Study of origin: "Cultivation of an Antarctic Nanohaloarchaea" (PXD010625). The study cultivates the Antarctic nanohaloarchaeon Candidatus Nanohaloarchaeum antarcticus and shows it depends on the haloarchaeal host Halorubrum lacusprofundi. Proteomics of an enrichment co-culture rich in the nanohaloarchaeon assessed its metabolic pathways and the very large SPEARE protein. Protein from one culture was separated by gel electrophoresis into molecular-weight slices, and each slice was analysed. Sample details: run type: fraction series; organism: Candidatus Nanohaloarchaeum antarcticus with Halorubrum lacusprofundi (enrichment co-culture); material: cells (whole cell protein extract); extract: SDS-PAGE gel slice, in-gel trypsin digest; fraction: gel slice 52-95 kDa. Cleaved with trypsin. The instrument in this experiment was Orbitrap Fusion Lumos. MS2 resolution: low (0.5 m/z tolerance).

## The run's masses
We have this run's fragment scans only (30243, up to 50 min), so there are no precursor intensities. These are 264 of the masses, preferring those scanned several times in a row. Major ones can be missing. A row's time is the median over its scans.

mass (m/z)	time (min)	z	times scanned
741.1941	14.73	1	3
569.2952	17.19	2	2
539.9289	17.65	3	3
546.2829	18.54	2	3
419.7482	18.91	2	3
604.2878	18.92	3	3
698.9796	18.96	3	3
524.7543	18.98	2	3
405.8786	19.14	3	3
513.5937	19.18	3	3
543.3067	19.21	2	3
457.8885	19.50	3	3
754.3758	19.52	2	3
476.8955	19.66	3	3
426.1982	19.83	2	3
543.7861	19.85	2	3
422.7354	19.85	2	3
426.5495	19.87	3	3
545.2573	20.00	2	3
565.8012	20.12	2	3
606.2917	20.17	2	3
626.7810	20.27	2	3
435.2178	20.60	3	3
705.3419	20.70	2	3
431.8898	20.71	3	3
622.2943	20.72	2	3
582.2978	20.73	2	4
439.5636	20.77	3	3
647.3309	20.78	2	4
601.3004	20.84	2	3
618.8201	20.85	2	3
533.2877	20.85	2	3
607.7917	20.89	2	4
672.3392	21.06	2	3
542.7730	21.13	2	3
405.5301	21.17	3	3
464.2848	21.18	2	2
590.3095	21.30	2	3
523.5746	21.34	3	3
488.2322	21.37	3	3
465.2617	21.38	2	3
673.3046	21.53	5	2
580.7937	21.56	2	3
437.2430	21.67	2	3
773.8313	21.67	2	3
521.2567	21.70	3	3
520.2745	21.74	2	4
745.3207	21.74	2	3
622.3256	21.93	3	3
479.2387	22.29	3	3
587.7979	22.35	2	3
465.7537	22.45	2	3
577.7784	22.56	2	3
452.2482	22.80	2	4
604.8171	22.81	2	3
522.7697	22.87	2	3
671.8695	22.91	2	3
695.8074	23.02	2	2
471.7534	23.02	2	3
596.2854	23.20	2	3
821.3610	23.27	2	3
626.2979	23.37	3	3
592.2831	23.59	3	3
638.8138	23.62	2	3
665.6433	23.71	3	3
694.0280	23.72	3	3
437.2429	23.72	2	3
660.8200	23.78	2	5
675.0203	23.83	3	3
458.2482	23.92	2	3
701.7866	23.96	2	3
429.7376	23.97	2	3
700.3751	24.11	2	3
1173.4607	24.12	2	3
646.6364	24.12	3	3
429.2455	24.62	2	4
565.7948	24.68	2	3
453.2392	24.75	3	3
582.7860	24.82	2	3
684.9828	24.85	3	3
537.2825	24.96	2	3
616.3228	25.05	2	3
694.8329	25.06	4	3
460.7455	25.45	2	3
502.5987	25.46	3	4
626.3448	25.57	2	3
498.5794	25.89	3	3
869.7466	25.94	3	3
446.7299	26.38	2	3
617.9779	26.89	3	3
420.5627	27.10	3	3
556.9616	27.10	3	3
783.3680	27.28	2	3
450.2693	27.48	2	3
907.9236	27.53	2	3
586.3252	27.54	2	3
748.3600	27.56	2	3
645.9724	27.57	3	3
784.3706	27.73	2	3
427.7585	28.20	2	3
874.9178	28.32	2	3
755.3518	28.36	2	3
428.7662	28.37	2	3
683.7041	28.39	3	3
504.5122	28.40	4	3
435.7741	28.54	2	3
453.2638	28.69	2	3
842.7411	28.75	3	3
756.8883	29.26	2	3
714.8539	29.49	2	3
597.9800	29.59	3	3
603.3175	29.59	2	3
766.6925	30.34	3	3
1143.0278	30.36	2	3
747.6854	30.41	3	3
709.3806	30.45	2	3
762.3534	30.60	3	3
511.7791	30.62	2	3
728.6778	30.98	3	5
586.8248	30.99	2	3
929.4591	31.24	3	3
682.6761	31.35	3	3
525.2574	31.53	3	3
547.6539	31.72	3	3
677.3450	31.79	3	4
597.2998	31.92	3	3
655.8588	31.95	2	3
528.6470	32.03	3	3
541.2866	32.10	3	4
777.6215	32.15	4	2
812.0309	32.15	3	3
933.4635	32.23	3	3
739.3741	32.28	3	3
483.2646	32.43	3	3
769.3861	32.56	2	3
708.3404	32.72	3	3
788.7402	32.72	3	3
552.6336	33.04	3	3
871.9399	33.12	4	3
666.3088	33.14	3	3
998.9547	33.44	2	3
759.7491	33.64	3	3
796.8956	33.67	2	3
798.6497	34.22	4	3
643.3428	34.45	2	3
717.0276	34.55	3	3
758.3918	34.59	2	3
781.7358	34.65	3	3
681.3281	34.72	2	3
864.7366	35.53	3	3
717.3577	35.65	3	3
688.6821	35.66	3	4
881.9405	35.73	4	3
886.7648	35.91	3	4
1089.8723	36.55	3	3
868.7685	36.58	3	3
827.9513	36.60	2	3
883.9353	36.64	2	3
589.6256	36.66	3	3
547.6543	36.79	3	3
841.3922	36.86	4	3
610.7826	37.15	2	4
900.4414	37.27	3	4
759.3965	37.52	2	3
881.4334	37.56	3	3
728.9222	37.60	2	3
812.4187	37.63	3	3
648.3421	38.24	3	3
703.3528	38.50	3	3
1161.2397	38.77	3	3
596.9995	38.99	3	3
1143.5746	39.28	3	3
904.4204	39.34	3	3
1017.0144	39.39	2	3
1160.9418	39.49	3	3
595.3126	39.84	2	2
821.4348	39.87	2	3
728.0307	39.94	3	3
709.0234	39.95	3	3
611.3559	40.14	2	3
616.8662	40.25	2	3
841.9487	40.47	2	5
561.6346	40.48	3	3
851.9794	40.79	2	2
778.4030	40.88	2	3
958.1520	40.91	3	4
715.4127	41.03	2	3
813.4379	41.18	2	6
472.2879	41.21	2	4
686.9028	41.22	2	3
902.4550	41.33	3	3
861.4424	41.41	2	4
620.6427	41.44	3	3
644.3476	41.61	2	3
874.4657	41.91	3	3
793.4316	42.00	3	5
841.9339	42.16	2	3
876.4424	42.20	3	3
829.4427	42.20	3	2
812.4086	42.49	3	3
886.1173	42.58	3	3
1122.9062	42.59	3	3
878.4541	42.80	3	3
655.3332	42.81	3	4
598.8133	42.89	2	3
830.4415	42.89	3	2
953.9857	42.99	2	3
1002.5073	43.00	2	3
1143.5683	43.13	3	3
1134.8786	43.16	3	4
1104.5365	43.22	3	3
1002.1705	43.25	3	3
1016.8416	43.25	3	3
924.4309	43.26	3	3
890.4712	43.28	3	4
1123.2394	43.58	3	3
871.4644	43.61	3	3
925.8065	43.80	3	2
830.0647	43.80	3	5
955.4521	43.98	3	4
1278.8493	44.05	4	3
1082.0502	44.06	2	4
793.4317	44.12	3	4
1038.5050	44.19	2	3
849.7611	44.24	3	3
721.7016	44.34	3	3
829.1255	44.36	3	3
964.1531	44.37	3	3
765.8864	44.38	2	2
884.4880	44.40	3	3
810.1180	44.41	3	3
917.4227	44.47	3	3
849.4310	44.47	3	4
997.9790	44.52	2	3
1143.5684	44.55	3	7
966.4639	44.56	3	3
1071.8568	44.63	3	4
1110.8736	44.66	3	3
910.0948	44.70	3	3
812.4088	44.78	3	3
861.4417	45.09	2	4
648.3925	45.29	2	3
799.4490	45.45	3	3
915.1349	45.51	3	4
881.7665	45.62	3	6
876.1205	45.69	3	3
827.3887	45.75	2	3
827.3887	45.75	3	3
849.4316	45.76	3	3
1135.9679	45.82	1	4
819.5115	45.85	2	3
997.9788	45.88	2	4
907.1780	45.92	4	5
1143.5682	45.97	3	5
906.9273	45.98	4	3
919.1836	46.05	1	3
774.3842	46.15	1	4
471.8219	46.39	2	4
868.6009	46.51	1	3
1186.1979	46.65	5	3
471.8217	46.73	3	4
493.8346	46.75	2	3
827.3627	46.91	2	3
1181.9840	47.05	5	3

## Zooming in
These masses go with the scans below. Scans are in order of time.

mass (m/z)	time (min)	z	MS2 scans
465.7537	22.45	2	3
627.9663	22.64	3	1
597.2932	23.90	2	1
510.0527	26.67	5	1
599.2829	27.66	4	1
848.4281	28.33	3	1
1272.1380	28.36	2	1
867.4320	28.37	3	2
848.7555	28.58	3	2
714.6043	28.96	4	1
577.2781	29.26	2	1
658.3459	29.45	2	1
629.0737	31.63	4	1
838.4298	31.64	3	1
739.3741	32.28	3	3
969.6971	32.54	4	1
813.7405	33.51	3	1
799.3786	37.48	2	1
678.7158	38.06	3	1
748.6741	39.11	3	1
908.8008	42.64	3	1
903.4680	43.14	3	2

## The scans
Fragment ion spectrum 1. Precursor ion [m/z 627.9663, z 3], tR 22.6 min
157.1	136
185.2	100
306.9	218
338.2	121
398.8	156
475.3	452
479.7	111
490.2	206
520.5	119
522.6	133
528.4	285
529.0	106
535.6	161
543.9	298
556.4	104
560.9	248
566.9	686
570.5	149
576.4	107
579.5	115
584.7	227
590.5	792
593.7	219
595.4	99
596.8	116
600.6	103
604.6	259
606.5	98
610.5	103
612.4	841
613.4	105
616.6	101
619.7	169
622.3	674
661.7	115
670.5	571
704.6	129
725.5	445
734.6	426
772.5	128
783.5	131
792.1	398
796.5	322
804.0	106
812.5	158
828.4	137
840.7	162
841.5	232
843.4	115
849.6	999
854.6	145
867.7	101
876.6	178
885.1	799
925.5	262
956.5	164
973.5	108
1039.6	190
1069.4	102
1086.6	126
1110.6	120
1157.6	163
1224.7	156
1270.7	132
Ion assignments: 338.2 [y2 +YR] | 475.3 [y3 +H] | 612.4 [y4 +H] | 306.9 [y4 2+] | 725.5 [y5 +L] | 796.5 [y6 +A] | 398.8 [y6 2+] | 925.5 [y7 +E] | 1039.6 [y8 +N] | 520.5 [y8 2+] | 1110.6 [y9 +A] | 670.5 [y11 2+ +NN[Deamidated]] | 734.6 [y12 2+ +K] | 490.2 [y12 3+] | 792.1 [y13 2+ +D] | 849.6 [y14 2+ +D] | 566.9 [y14 3+] | 885.1 [y15 2+ +A] | 590.5 [y15 3+] | 185.2 [b2 +LA] | 772.5 [b7] | 843.4 [b8 +A] | 1086.6 [b10 +NE] | 543.9 [b10 2+] | 1157.6 [b11 +A] | 579.5 [b11 2+] | 1270.7 [b12 +L] | 704.6 [b13 2+ +H] | 854.6 [b15 2+ +HY] | 622.3 [precursor-H2O 3+]
Best hit: LADDKNN[Deamidated]ANEALHHYR (medium); LADDKN[Deamidated]NANEALHHYR (very low)
The doubt is over which residue is modified.

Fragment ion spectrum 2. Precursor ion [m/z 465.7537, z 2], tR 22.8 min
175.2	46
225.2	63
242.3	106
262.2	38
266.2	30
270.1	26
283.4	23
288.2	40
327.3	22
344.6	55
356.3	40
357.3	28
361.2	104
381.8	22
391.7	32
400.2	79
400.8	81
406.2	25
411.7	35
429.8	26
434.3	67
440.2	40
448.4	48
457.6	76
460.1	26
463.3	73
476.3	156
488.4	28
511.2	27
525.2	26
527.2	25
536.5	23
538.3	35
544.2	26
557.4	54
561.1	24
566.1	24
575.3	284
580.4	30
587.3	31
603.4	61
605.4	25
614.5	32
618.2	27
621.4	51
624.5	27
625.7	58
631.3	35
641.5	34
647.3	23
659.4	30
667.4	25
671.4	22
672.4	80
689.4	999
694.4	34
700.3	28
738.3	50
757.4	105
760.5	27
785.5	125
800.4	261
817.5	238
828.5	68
Ion assignments: 175.2 [y1 +R] | 262.2 [y2 +S] | 361.2 [y3 +V] | 476.3 [y4 +D] | 575.3 [y5 +V] | 689.4 [y6 +N] | 817.5 [y7 +Q] | 242.3 [b2 +IQ] | 356.3 [b3 +N] | 557.4 [y5-H2O] | 671.4 [y6-H2O] | 672.4 [y6-NH3] | 800.4 [y7-NH3] | 225.2 [b2-NH3] | 738.3 [b7-H2O]
Best hit: IQNVDVSR (high)

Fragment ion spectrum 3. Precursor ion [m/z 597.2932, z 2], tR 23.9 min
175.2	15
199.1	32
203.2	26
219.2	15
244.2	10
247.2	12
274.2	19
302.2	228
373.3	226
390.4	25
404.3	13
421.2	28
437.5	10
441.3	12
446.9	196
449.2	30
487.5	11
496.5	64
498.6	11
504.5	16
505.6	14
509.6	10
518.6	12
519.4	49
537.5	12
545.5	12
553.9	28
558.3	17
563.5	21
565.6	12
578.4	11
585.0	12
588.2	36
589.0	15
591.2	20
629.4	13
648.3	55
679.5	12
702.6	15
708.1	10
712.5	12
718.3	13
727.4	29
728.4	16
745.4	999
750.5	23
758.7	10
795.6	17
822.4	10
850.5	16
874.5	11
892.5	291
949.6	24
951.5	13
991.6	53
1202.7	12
Ion assignments: 390.4 [y3 +KSR] | 519.4 [y4 +E] | 648.3 [y5 +E] | 745.4 [y6 +P] | 892.5 [y7 +F] | 446.9 [y7 2+] | 991.6 [y8 +V] | 496.5 [y8 2+] | 553.9 [y9 2+ +D] | 203.2 [b2 +SD] | 302.2 [b3 +V] | 449.2 [b4 +F] | 727.4 [y6-H2O] | 421.2 [a4] | 373.3 [y6 2+ or y3-NH3] | 588.2 [precursor-H2O 2+]
Best hit: SDVFPEEKSR (high)

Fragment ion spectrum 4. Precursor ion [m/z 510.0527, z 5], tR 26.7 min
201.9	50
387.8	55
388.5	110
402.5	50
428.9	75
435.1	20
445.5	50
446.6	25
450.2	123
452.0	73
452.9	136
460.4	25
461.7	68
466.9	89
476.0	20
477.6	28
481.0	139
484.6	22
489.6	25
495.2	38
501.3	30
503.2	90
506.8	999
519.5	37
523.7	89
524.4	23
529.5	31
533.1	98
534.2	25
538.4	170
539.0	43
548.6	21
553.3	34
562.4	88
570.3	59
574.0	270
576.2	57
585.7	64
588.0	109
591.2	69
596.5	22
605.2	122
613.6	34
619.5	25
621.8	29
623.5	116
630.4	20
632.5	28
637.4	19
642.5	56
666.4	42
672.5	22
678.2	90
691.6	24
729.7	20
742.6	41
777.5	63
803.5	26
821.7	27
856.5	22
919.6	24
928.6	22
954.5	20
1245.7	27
Ion assignments: 387.8 [y7 2+] | 481.0 [y9 2+ +AD] | 538.4 [y10 2+ +D] | 574.0 [y11 2+ +A] | 642.5 [y12 2+ +H] | 678.2 [y13 2+ +A] | 742.6 [y14 2+ +E] | 533.1 [y15 3+ +L] | 632.5 [b11 2+] | 666.4 [b6-H2O] | 803.5 [b7-H2O] | 466.9 [b8-H2O 2+] | 588.0 [b10-H2O 2+] | 623.5 [b11-H2O 2+] | 506.8 [precursor-H2O 5+]
Best hit: EGDLRLHELEAHADADTAAEARR (high)

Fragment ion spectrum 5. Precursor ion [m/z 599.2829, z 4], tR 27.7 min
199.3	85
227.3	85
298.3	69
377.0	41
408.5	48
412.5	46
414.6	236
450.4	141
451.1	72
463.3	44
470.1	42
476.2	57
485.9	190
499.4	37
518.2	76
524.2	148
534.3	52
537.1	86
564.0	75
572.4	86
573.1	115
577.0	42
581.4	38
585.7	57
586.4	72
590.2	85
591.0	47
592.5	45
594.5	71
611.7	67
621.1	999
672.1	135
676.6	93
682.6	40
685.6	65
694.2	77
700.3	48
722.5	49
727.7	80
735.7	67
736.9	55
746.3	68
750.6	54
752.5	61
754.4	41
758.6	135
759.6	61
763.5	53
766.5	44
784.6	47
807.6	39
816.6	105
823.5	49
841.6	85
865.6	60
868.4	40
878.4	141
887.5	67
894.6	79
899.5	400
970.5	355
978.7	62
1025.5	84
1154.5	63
Ion assignments: 463.3 [y5] | 534.3 [y6 +A] | 758.6 [y8 +HS] | 537.1 [y11 2+ +GKE] | 572.4 [y12 2+ +A] | 414.6 [y13 3+ +P] | 685.6 [y14 2+ +E] | 816.6 [y16 2+ +DF] | 894.6 [y18 2+ +GV] | 763.5 [b6] | 878.4 [b7 +D] | 1025.5 [b8 +F] | 1154.5 [b9 +E] | 754.4 [b13 2+] | 676.6 [y14-H2O 2+] | 590.2 [b4-NH3] | 450.4 [a3] | 621.1 [y13 2+ or y7] | 759.6 [y8 13C]
Best hit: WKYEGVDFEPAGKEHSASGGSR (high)

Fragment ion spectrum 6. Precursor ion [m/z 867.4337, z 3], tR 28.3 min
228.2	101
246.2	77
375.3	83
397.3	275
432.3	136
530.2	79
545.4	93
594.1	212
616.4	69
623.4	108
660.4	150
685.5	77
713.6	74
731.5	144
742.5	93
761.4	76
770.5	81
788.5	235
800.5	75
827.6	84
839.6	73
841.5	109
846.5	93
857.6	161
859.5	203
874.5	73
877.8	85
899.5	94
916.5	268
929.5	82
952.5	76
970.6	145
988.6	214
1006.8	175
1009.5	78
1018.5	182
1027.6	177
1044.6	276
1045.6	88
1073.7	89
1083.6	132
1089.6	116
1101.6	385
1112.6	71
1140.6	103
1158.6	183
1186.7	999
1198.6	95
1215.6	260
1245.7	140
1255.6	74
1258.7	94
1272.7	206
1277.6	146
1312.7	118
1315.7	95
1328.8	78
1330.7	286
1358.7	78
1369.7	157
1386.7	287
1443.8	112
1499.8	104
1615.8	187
Ion assignments: 246.2 [y2 +AR] | 432.3 [y3 +E[Carbamidomethyl]] | 545.4 [y4 +I] | 660.4 [y5 +D] | 788.5 [y6 +Q] | 916.5 [y7 +Q] | 1044.6 [y8 +Q] | 1215.6 [y10 +NG] | 1272.7 [y11 +G] | 1386.7 [y12 +N] | 857.6 [y15 2+ +TII] | 685.5 [b6] | 800.5 [b7 +D] | 988.6 [b9 +ST] | 1328.8 [b12 +IIN] | 228.2 [y2-H2O] | 899.5 [y7-NH3] | 1027.6 [y8-NH3] | 1198.6 [y10-NH3] | 1255.6 [y11-NH3] | 1369.7 [y12-NH3] | 970.6 [b9-H2O] | 859.5 [a8] | 1083.6 [b10-H2O or y9-H2O] | 1101.6 [y9 or b10] | 1499.8 [y13 or b14] | 1045.6 [y8 13C]
Best hit: VNITKEDSTIINGNGQQQDIE[Carbamidomethyl]AR (medium); VNITKEDSTIINGNGQQQD[Carbamidomethyl]IEAR (very low)
The doubt is over which residue is modified.

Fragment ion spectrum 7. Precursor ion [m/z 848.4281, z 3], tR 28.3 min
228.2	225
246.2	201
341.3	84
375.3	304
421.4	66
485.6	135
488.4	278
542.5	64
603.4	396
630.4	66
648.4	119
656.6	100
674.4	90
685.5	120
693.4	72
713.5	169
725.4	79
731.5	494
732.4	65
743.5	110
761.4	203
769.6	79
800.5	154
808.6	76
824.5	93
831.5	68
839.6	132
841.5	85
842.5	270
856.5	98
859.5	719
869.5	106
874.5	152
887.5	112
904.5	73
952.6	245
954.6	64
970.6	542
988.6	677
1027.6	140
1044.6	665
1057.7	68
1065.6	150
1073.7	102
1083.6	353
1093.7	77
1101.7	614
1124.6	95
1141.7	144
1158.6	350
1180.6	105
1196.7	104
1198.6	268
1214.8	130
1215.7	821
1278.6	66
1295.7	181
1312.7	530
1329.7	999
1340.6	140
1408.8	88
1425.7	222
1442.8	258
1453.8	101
Ion assignments: 246.2 [y2 +AR] | 375.3 [y3 +E] | 488.4 [y4 +I] | 603.4 [y5 +D] | 731.5 [y6 +Q] | 859.5 [y7 +Q] | 1044.6 [y9 +GQ] | 1158.6 [y10 +N] | 1215.7 [y11 +G] | 1329.7 [y12 +N] | 1442.8 [y13 +I] | 685.5 [b6] | 800.5 [b7 +D] | 887.5 [b8 +S] | 988.6 [b9 +T] | 1101.7 [b10 +I] | 1214.8 [b11 +I] | 693.4 [b13 2+ +NG] | 228.2 [y2-H2O] | 841.5 [y7-H2O] | 1027.6 [y9-NH3] | 1198.6 [y11-NH3] | 1312.7 [y12-NH3] | 1425.7 [y13-NH3] | 769.6 [y14-H2O 2+] | 869.5 [b8-H2O] | 1083.6 [b10-H2O] | 1196.7 [b11-H2O] | 1073.7 [a10] | 970.6 [b9-H2O or y8-NH3] | 732.4 [y6 13C]
Best hit: VNITKEDSTIINGNGQQQDIEAR (high)

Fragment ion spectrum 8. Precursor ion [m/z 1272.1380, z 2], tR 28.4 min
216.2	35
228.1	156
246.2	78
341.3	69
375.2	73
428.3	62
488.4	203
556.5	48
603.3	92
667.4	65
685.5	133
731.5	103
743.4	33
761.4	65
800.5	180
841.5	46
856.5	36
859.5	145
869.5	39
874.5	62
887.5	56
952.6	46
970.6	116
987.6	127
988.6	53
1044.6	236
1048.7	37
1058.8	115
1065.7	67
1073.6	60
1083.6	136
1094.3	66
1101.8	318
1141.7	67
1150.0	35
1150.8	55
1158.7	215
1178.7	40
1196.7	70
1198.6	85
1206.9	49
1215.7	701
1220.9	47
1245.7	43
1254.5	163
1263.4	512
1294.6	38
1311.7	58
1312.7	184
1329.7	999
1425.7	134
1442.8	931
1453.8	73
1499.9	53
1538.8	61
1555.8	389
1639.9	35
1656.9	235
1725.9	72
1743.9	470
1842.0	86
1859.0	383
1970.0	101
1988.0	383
Same neutral mass as scan 7, in a different charge state and at about the same time. The peaks in common include that scan's y5, y6, y7, y9, y10, y11, y12 and y13.
Ion assignments: 246.2 [y2 +AR] | 375.2 [y3 +E] | 488.4 [y4 +I] | 603.3 [y5 +D] | 731.5 [y6 +Q] | 859.5 [y7 +Q] | 987.6 [y8 +Q] | 1044.6 [y9 +G] | 1158.7 [y10 +N] | 1215.7 [y11 +G] | 1329.7 [y12 +N] | 1442.8 [y13 +I] | 1555.8 [y14 +I] | 1656.9 [y15 +T] | 1743.9 [y16 +S] | 1859.0 [y17 +D] | 1988.0 [y18 +E] | 1058.8 [y19 2+ +K] | 428.3 [b4] | 556.5 [b5 +K] | 685.5 [b6 +E] | 800.5 [b7 +D] | 887.5 [b8 +S] | 988.6 [b9 +T] | 1101.8 [b10 +I] | 1499.9 [b14] | 228.1 [y2-H2O] | 841.5 [y7-H2O] | 1141.7 [y10-NH3] | 1198.6 [y11-NH3] | 1312.7 [y12-NH3] | 1425.7 [y13-NH3] | 1639.9 [y15-NH3] | 1725.9 [y16-H2O] | 1842.0 [y17-NH3] | 1970.0 [y18-H2O] | 667.4 [b6-H2O] | 869.5 [b8-H2O] | 1083.6 [b10-H2O] | 1196.7 [b11-H2O] | 1073.6 [a10] | 970.6 [b9-H2O or y8-NH3] | 1263.4 [precursor-H2O 2+]
Best hit: VNITKEDSTIINGNGQQQDIEAR (high)

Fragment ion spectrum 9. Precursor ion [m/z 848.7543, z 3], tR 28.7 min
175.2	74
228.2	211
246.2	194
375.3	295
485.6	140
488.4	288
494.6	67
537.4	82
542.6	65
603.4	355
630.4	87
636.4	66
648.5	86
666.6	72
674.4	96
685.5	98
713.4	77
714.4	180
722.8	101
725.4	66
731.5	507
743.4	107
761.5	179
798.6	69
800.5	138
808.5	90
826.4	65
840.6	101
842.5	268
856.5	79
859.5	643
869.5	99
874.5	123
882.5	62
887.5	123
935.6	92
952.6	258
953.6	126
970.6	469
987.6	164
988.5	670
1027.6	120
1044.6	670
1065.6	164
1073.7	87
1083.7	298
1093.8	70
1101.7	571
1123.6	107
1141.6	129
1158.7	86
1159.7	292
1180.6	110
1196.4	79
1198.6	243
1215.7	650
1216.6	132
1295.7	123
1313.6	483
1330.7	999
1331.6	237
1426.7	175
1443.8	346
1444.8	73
Against scan 7, this peptide measures about 0.98 Da heavier. The peaks in common include that scan's b10, y2, y3, y4, y5, y6, y7 and y9.
Ion assignments: 175.2 [y1 +R] | 246.2 [y2 +A] | 375.3 [y3 +E] | 488.4 [y4 +I] | 603.4 [y5 +D] | 731.5 [y6 +Q] | 859.5 [y7 +Q] | 987.6 [y8 +Q] | 494.6 [y8 2+] | 1044.6 [y9 +G] | 1159.7 [y10 +N[Deamidated]] | 1330.7 [y12 +NG] | 1443.8 [y13 +I] | 685.5 [b6] | 800.5 [b7 +D] | 887.5 [b8 +S] | 988.5 [b9 +T] | 1101.7 [b10 +I] | 228.2 [y2-H2O] | 714.4 [y6-NH3] | 842.5 [y7-NH3] | 1027.6 [y9-NH3] | 1198.6 [y11-H2O] | 1313.6 [y12-NH3] | 1426.7 [y13-NH3] | 869.5 [b8-H2O] | 970.6 [b9-H2O] | 1083.7 [b10-H2O] | 1073.7 [a10] | 1331.6 [y12 13C] | 1444.8 [y13 13C]
Best hit: VNITKEDSTIINGN[Deamidated]GQQQDIEAR (medium); VNITKEDSTIIN[Deamidated]GNGQQQDIEAR (very low)
The doubt is over which residue is modified.

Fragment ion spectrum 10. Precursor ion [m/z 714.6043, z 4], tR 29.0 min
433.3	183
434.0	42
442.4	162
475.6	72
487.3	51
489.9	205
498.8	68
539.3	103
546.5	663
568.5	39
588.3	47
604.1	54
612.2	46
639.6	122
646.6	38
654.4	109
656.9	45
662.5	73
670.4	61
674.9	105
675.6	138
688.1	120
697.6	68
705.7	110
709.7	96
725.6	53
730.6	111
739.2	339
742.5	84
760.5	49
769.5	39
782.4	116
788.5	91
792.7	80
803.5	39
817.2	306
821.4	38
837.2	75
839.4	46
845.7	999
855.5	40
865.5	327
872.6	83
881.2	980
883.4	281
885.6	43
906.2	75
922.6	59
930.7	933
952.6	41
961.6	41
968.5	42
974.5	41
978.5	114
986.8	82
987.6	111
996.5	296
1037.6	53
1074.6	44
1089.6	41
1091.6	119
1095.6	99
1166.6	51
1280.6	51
Ion assignments: 742.5 [y7] | 1091.6 [y10 +PHD] | 546.5 [y10 2+] | 639.6 [y12 2+ +AD] | 674.9 [y13 2+ +A] | 739.2 [y14 2+ +Q] | 788.5 [y15 2+ +V] | 817.2 [y16 2+ +G] | 845.7 [y17 2+ +G] | 881.2 [y18 2+ +A] | 930.7 [y19 2+ +V] | 1037.6 [y21 2+ +TI] | 539.3 [b5] | 654.4 [b6 +D] | 782.4 [b7 +Q] | 883.4 [b8 +T] | 996.5 [b9 +I] | 498.8 [b9 2+] | 1095.6 [b10 +V] | 1166.6 [b11 +A] | 1280.6 [b13 +GG] | 705.7 [b21 3+] | 725.6 [y7-NH3] | 839.4 [y8-H2O] | 1074.6 [y10-NH3] | 865.5 [b8-H2O] | 978.5 [b9-H2O] | 855.5 [a8] | 968.5 [a9] | 442.4 [y4 or b8 2+]
Best hit: HGC[Carbamidomethyl]ALDQTIVAGGVQAADPHDRGSGPLR (high)

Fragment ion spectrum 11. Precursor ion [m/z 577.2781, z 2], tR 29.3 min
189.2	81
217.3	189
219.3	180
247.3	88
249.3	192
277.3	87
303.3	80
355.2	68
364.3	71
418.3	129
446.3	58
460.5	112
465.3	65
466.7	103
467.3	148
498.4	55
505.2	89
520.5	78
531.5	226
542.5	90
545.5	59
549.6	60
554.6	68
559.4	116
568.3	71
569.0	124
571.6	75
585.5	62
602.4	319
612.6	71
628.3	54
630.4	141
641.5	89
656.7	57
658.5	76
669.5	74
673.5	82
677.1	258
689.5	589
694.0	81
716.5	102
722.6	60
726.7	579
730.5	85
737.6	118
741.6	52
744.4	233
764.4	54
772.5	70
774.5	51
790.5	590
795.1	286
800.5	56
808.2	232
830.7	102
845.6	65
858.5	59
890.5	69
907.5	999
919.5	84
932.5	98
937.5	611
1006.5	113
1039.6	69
Ion assignments: 303.3 [y3 +AGR] | 418.3 [y4 +D] | 531.5 [y5 +L] | 602.4 [y6 +A] | 689.5 [y7 +S] | 790.5 [y8 +T] | 937.5 [y9 +F] | 217.3 [b2 +SE] | 364.3 [b3 +F] | 465.3 [b4 +T] | 585.5 [y6-NH3] | 772.5 [y8-H2O] | 460.5 [y9-H2O 2+] | 189.2 [a2]
Best hit: SEFTSALDAGR (high)

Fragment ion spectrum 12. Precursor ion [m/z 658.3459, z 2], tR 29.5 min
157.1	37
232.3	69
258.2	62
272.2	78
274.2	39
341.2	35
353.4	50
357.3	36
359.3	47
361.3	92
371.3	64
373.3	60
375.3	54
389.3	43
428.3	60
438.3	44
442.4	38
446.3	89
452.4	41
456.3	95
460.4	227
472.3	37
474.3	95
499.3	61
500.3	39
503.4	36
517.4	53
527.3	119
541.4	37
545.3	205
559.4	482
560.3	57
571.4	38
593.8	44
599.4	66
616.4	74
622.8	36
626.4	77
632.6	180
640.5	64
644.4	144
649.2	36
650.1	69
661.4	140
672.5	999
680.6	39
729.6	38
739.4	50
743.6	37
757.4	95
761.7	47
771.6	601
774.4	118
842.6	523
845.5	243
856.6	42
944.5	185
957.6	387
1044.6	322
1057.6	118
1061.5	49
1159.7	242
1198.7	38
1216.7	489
Ion assignments: 232.3 [y2 +GR] | 361.3 [y3 +E] | 460.4 [y4 +V] | 559.4 [y5 +V] | 672.5 [y6 +I] | 771.6 [y7 +V] | 842.6 [y8 +A] | 957.6 [y9 +D] | 1044.6 [y10 +S] | 1159.7 [y11 +D] | 1216.7 [y12 +G] | 272.2 [b3 +VGD] | 359.3 [b4 +S] | 474.3 [b5 +D] | 545.3 [b6 +A] | 644.4 [b7 +V] | 757.4 [b8 +I] | 856.6 [b9 +V] | 442.4 [y4-H2O] | 541.4 [y5-H2O] | 1198.7 [y12-H2O] | 341.2 [b4-H2O] | 456.3 [b5-H2O] | 527.3 [b6-H2O] | 626.4 [b7-H2O] | 739.4 [b8-H2O] | 446.3 [a5] | 517.4 [a6] | 616.4 [a7] | 560.3 [y5 13C]
Best hit: VGDSDAVIVVEGR (high)

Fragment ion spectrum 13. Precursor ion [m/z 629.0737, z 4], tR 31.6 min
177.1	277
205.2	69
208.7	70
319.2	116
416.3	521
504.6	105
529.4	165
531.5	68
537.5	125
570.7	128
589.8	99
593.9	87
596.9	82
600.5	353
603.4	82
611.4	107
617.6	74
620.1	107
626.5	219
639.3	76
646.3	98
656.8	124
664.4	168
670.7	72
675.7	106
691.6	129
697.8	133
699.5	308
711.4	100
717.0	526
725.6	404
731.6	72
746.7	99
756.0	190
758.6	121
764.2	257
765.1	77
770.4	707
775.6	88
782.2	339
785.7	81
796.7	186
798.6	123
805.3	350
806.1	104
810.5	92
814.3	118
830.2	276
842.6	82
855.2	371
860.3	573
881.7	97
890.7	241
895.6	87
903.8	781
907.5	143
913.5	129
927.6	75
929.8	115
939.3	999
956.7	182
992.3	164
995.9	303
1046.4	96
Ion assignments: 319.2 [y3 +SGR] | 416.3 [y4 +P] | 208.7 [y4 2+] | 529.4 [y5 +L] | 600.5 [y6 +A] | 699.5 [y7 +V] | 798.6 [y8 +V] | 927.6 [y9 +E] | 725.6 [y13 2+] | 782.2 [y14 2+ +I] | 860.3 [y16 2+ +GV] | 903.8 [y17 2+ +S] | 939.3 [y18 2+ +A] | 995.9 [y19 2+ +I] | 664.4 [y19 3+] | 1046.4 [y20 2+ +T] | 717.0 [y21 3+ +G] | 770.4 [y22 3+ +C[Carbamidomethyl]] | 205.2 [b2 +GF] | 907.5 [b17 2+] | 177.1 [a2]
Best hit: GFC[Carbamidomethyl]GTIASGVIHRNDEVVALPSGR selected as M+1 (high)

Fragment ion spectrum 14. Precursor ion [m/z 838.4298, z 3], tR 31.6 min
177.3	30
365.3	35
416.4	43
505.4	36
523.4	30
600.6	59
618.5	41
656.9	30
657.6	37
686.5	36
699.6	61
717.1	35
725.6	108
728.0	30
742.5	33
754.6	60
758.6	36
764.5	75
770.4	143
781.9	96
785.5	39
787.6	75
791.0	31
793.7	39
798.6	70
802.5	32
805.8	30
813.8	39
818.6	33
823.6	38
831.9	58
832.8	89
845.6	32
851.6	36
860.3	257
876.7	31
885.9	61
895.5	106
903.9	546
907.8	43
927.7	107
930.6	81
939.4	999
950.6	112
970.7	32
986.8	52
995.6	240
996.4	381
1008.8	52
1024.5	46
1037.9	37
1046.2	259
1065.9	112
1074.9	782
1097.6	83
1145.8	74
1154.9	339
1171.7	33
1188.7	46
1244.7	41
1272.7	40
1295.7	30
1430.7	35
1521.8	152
Ion assignments: 416.4 [y4] | 600.6 [y6 +AL] | 699.6 [y7 +V] | 798.6 [y8 +V] | 927.7 [y9 +E] | 656.9 [y12 2+ +RND] | 725.6 [y13 2+ +H] | 781.9 [y14 2+ +I] | 860.3 [y16 2+ +GV] | 903.9 [y17 2+ +S] | 939.4 [y18 2+ +A] | 995.6 [y19 2+ +I] | 1046.2 [y20 2+ +T] | 1074.9 [y21 2+ +G] | 1154.9 [y22 2+ +C[Carbamidomethyl]] | 770.4 [y22 3+] | 365.3 [b3 +GFC[Carbamidomethyl]] | 523.4 [b5 +GT] | 950.6 [b10] | 793.7 [b15 2+] | 907.8 [b17 2+ +EV] | 1097.6 [b21 2+] | 1065.9 [y21-H2O 2+] | 505.4 [b5-H2O] | 618.5 [b6-H2O] | 177.3 [a2]
Best hit: GFC[Carbamidomethyl]GTIASGVIHRNDEVVALPSGR selected as M+1 (high)

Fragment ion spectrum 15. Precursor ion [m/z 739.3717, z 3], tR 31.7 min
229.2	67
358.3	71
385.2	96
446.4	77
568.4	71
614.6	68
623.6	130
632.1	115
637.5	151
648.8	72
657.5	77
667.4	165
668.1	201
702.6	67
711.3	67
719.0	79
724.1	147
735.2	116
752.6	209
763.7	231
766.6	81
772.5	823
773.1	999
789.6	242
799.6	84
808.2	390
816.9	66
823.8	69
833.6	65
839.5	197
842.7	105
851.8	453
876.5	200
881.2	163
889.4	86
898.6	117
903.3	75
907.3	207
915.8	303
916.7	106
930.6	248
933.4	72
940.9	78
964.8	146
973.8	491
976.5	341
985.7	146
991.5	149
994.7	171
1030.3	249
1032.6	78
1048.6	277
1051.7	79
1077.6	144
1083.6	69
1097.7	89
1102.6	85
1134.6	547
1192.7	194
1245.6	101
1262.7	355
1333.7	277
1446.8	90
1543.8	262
Ion assignments: 766.6 [y6] | 1077.6 [y9 +SHS] | 1134.6 [y10 +G] | 1262.7 [y11 +Q] | 632.1 [y11 2+] | 1333.7 [y12 +A] | 667.4 [y12 2+] | 1446.8 [y13 +L] | 724.1 [y13 2+] | 1543.8 [y14 +P] | 772.5 [y14 2+] | 808.2 [y15 2+ +A] | 851.8 [y16 2+ +S] | 915.8 [y17 2+ +E] | 973.8 [y18 2+ +D] | 1030.3 [y19 2+ +L] | 385.2 [b4] | 1245.6 [y11-NH3] | 842.7 [y16-H2O 2+] | 930.6 [b19-H2O 2+]
Best hit: GVLDESAPLAQGSHSDSILYR selected as M+1 (high)

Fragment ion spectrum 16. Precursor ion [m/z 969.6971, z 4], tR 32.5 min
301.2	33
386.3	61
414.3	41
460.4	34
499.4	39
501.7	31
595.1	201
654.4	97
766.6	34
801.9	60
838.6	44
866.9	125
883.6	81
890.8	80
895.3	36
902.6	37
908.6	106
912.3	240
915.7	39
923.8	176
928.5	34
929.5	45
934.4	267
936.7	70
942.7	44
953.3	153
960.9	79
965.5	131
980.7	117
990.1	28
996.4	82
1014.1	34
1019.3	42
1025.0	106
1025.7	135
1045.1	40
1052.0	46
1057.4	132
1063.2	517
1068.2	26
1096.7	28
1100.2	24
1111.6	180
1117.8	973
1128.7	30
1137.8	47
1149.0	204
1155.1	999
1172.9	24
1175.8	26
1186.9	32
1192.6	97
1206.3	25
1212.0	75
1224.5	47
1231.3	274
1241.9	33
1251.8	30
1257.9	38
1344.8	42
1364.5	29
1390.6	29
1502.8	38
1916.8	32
Ion assignments: 460.4 [y4] | 595.1 [y11 2+] | 766.6 [y14 2+ +NND] | 801.9 [y15 2+ +A] | 883.6 [y16 2+ +Y] | 912.3 [y17 2+ +G] | 980.7 [y18 2+ +H] | 654.4 [y18 3+] | 1045.1 [y19 2+ +E] | 1025.0 [y27 3+] | 1063.2 [y28 3+ +N] | 1155.1 [y30 3+ +LY] | 1192.6 [y31 3+ +I] | 301.2 [b4] | 414.3 [b5 +I] | 1916.8 [b17] | 1137.8 [b20 2+ +HGY] | 1149.0 [y30-H2O 3+] | 1128.7 [b20-H2O 2+] | 386.3 [a5] | 965.5 [precursor-H2O 4+]
Best hit: GEGGILYNSEGERFMFEHGYANNDGELASRDVVSR (high)

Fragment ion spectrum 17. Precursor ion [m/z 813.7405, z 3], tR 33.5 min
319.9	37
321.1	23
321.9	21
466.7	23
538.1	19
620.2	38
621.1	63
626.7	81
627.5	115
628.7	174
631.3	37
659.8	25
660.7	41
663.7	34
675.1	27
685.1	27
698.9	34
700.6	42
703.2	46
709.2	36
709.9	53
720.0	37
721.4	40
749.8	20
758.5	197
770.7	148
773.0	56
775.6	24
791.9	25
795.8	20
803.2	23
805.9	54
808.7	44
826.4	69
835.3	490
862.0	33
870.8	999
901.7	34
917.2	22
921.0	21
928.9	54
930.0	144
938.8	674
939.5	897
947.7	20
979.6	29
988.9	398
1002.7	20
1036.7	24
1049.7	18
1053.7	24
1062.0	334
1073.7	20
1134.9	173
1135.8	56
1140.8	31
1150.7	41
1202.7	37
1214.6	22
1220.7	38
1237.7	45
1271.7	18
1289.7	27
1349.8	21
Ion assignments: 1150.7 [y9] | 1237.7 [y10 +S] | 938.8 [y16 2+] | 1062.0 [y18 2+ +FV] | 1134.9 [y19 2+ +F] | 1073.7 [b10] | 1202.7 [b11 +E] | 1289.7 [b12 +S] | 775.6 [b14 2+ +PY]
Best hit: GLFFVHAETAESPYVESRPFR (fairly high)

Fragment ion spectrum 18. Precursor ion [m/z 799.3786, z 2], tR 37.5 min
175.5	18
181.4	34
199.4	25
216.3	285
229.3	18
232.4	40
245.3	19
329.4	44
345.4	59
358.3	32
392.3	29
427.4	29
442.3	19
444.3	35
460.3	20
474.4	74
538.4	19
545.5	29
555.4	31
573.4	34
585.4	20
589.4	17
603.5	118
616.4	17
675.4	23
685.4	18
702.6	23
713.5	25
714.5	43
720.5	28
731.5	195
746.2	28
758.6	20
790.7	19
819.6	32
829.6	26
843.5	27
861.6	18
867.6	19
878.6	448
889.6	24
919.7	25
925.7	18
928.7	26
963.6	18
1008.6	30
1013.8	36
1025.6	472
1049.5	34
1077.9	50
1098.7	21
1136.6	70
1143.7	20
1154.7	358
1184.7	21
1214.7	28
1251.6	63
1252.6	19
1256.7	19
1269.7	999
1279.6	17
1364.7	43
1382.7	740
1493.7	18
Ion assignments: 232.4 [y2 +GR] | 345.4 [y3 +L] | 474.4 [y4 +E] | 603.5 [y5 +E] | 731.5 [y6 +Q] | 878.6 [y7 +F] | 1025.6 [y8 +F] | 1154.7 [y9 +E] | 1269.7 [y10 +D] | 1382.7 [y11 +I] | 216.3 [b2 +SQ] | 329.4 [b3 +I] | 444.3 [b4 +D] | 573.4 [b5 +E] | 720.5 [b6 +F] | 867.6 [b7 +F] | 713.5 [y6-H2O] | 714.5 [y6-NH3] | 1008.6 [y8-NH3] | 1136.6 [y9-H2O] | 1251.6 [y10-H2O] | 427.4 [b4-NH3] | 555.4 [b5-H2O] | 702.6 [b6-H2O] | 545.5 [a5] | 1252.6 [y10-H2O 13C]
Best hit: SQIDEFFQEELGR (high)

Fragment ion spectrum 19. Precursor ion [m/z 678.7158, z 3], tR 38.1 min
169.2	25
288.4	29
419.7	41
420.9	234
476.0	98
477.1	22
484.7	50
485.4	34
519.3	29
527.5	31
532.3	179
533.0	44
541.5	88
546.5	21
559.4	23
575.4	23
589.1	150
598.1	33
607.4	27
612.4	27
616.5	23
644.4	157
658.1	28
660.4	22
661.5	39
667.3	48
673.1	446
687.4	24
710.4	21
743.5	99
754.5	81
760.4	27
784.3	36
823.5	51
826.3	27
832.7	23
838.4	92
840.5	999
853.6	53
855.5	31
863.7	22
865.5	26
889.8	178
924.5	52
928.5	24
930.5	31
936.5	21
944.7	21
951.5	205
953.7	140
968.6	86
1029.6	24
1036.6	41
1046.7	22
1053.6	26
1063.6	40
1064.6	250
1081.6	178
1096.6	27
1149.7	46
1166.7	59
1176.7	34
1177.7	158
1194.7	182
Ion assignments: 288.4 [y2 +IR] | 644.4 [y5 +INE] | 743.5 [y6 +V] | 840.5 [y7 +P] | 420.9 [y7 2+] | 953.7 [y8 +L] | 889.8 [y15 2+] | 855.5 [b7] | 968.6 [b8 +L] | 1081.6 [b9 +L] | 541.5 [b9 2+] | 1194.7 [b10 +L] | 930.5 [b16 2+] | 823.5 [y7-NH3] | 612.4 [b5-NH3] | 838.4 [b7-NH3] | 951.5 [b8-NH3] | 476.0 [b8-H2O 2+] | 1063.6 [b9-H2O] | 1064.6 [b9-NH3] | 532.3 [b9-H2O 2+] | 1176.7 [b10-H2O] | 1177.7 [b10-NH3] | 589.1 [b10-H2O 2+] | 673.1 [precursor-H2O 3+]
Best hit: QQTDRPELLLPVINEIR (high)

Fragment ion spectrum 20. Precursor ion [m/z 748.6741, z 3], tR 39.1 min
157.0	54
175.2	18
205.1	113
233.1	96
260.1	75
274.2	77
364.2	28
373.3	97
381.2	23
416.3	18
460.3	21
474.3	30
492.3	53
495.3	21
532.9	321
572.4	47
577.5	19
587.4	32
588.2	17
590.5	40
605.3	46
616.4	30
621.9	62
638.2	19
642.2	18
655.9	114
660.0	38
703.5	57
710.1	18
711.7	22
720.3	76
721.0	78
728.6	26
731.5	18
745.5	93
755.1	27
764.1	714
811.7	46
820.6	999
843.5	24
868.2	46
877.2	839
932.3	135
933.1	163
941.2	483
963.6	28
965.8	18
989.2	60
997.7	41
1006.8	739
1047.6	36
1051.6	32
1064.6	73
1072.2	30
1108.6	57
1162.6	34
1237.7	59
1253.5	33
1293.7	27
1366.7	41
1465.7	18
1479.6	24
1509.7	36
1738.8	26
Ion assignments: 175.2 [y1 +R] | 274.2 [y2 +V] | 460.3 [y4 +GE] | 616.4 [y5 +R] | 745.5 [y6 +E] | 373.3 [y6 2+] | 1064.6 [y9 +GFD] | 532.9 [y9 2+] | 590.5 [y10 2+ +D] | 655.9 [y11 2+ +M] | 720.3 [y12 2+ +E] | 764.1 [y13 2+ +S] | 820.6 [y14 2+ +L] | 877.2 [y15 2+ +L] | 941.2 [y16 2+ +Q] | 1006.8 [y17 2+ +M] | 1072.2 [y18 2+ +M] | 233.1 [b2 +TM] | 364.2 [b3 +M] | 492.3 [b4 +Q] | 605.3 [b5 +L] | 1237.7 [b11] | 843.5 [y7-NH3] | 1293.7 [y11-NH3] | 1509.7 [y13-NH3] | 755.1 [y13-H2O 2+] | 868.2 [y15-H2O 2+] | 997.7 [y17-H2O 2+] | 474.3 [b4-H2O] | 587.4 [b5-H2O] | 1366.7 [b12-H2O] | 205.1 [a2] | 932.3 [y16-H2O 2+ or y16-NH3 2+]
Best hit: TMMQLLSEMDGFDERGEVR (fairly high)

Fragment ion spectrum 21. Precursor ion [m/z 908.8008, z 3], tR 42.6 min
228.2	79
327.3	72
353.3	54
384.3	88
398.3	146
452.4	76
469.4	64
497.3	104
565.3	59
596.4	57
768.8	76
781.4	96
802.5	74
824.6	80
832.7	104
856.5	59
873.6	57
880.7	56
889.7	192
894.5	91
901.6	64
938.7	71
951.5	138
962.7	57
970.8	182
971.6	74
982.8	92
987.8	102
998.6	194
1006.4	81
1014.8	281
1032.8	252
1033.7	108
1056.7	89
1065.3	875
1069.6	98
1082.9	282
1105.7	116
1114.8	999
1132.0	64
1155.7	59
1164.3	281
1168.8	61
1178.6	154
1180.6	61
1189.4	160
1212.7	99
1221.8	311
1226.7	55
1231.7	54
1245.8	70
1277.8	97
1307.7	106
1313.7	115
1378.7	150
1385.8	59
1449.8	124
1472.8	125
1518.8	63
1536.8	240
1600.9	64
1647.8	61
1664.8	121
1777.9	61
Ion assignments: 565.3 [y4] | 781.4 [y6 +SE] | 894.5 [y7 +L] | 951.5 [y8 +G] | 1178.6 [y10 +NL] | 1307.7 [y11 +E] | 1378.7 [y12 +A] | 1449.8 [y13 +A] | 1536.8 [y14 +S] | 768.8 [y14 2+] | 1664.8 [y15 +Q] | 832.7 [y15 2+] | 1777.9 [y16 +L] | 889.7 [y16 2+] | 970.8 [y17 2+ +Y] | 1014.8 [y18 2+ +S] | 1065.3 [y19 2+ +T] | 1114.8 [y20 2+ +V] | 1164.3 [y21 2+ +V] | 1277.8 [y23 2+ +IN] | 398.3 [b4] | 497.3 [b5 +V] | 596.4 [b6 +V] | 1518.8 [y14-H2O] | 1647.8 [y15-NH3] | 1105.7 [y20-H2O 2+] | 469.4 [a5]
Best hit: VAINVVTSYLQSAAENLGLSERM[Oxidation]DK (high)

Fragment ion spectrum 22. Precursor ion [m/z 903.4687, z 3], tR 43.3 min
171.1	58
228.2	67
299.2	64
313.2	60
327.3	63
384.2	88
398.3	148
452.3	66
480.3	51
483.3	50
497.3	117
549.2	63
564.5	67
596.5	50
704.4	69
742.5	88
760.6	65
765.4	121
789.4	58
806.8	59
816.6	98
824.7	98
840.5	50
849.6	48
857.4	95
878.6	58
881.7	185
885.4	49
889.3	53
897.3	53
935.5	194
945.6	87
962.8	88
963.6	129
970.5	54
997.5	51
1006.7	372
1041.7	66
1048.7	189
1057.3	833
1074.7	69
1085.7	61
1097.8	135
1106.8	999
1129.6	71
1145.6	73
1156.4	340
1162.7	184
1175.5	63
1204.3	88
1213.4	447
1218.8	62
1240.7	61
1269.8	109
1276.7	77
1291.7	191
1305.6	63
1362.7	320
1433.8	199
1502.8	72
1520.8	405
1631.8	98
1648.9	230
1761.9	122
Compared with scan 21, the neutral mass is about 16.00 Da lighter. Shared peaks include that scan's b4, b5 and b6. Shifted by that mass: scan 21's y4 to 549.2, y6 to 765.4, y8 to 935.5, y10 to 1162.7, y11 to 1291.7.
Ion assignments: 549.2 [y4] | 765.4 [y6 +SE] | 935.5 [y8 +GL] | 1162.7 [y10 +NL] | 1291.7 [y11 +E] | 1362.7 [y12 +A] | 1433.8 [y13 +A] | 1520.8 [y14 +S] | 1648.9 [y15 +Q] | 824.7 [y15 2+] | 1761.9 [y16 +L] | 881.7 [y16 2+] | 962.8 [y17 2+ +Y] | 1006.7 [y18 2+ +S] | 1057.3 [y19 2+ +T] | 1106.8 [y20 2+ +V] | 1156.4 [y21 2+ +V] | 1213.4 [y22 2+ +N] | 1269.8 [y23 2+ +I] | 171.1 [b2 +VA] | 398.3 [b4 +IN] | 497.3 [b5 +V] | 596.5 [b6 +V] | 1145.6 [y10-NH3] | 1502.8 [y14-H2O] | 1631.8 [y15-NH3] | 997.5 [y18-H2O 2+] | 1097.8 [y20-H2O 2+] | 1204.3 [y22-H2O 2+] | 480.3 [b5-NH3] | 1048.7 [y9 or y19-NH3 2+]
Best hit: VAINVVTSYLQSAAENLGLSERMDK (high)

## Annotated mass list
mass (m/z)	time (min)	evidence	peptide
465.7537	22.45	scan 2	IQNVDVSR
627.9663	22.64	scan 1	LADDKNN[Deamidated]ANEALHHYR (site uncertain)
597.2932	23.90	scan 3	SDVFPEEKSR
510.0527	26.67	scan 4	EGDLRLHELEAHADADTAAEARR
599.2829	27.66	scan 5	WKYEGVDFEPAGKEHSASGGSR
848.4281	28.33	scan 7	VNITKEDSTIINGNGQQQDIEAR
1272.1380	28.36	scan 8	VNITKEDSTIINGNGQQQDIEAR
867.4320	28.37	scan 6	VNITKEDSTIINGNGQQQDIE[Carbamidomethyl]AR (uncertain)
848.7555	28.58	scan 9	VNITKEDSTIINGN[Deamidated]GQQQDIEAR (site uncertain)
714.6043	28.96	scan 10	HGC[Carbamidomethyl]ALDQTIVAGGVQAADPHDRGSGPLR
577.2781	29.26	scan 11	SEFTSALDAGR
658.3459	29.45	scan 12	VGDSDAVIVVEGR
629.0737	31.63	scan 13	GFC[Carbamidomethyl]GTIASGVIHRNDEVVALPSGR selected as M+1
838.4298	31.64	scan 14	GFC[Carbamidomethyl]GTIASGVIHRNDEVVALPSGR selected as M+1
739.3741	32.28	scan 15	GVLDESAPLAQGSHSDSILYR selected as M+1
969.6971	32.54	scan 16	GEGGILYNSEGERFMFEHGYANNDGELASRDVVSR
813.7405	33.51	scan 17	GLFFVHAETAESPYVESRPFR
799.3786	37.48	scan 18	SQIDEFFQEELGR
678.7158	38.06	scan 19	QQTDRPELLLPVINEIR
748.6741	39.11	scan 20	TMMQLLSEMDGFDERGEVR
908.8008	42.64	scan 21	VAINVVTSYLQSAAENLGLSERM[Oxidation]DK
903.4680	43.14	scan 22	VAINVVTSYLQSAAENLGLSERMDK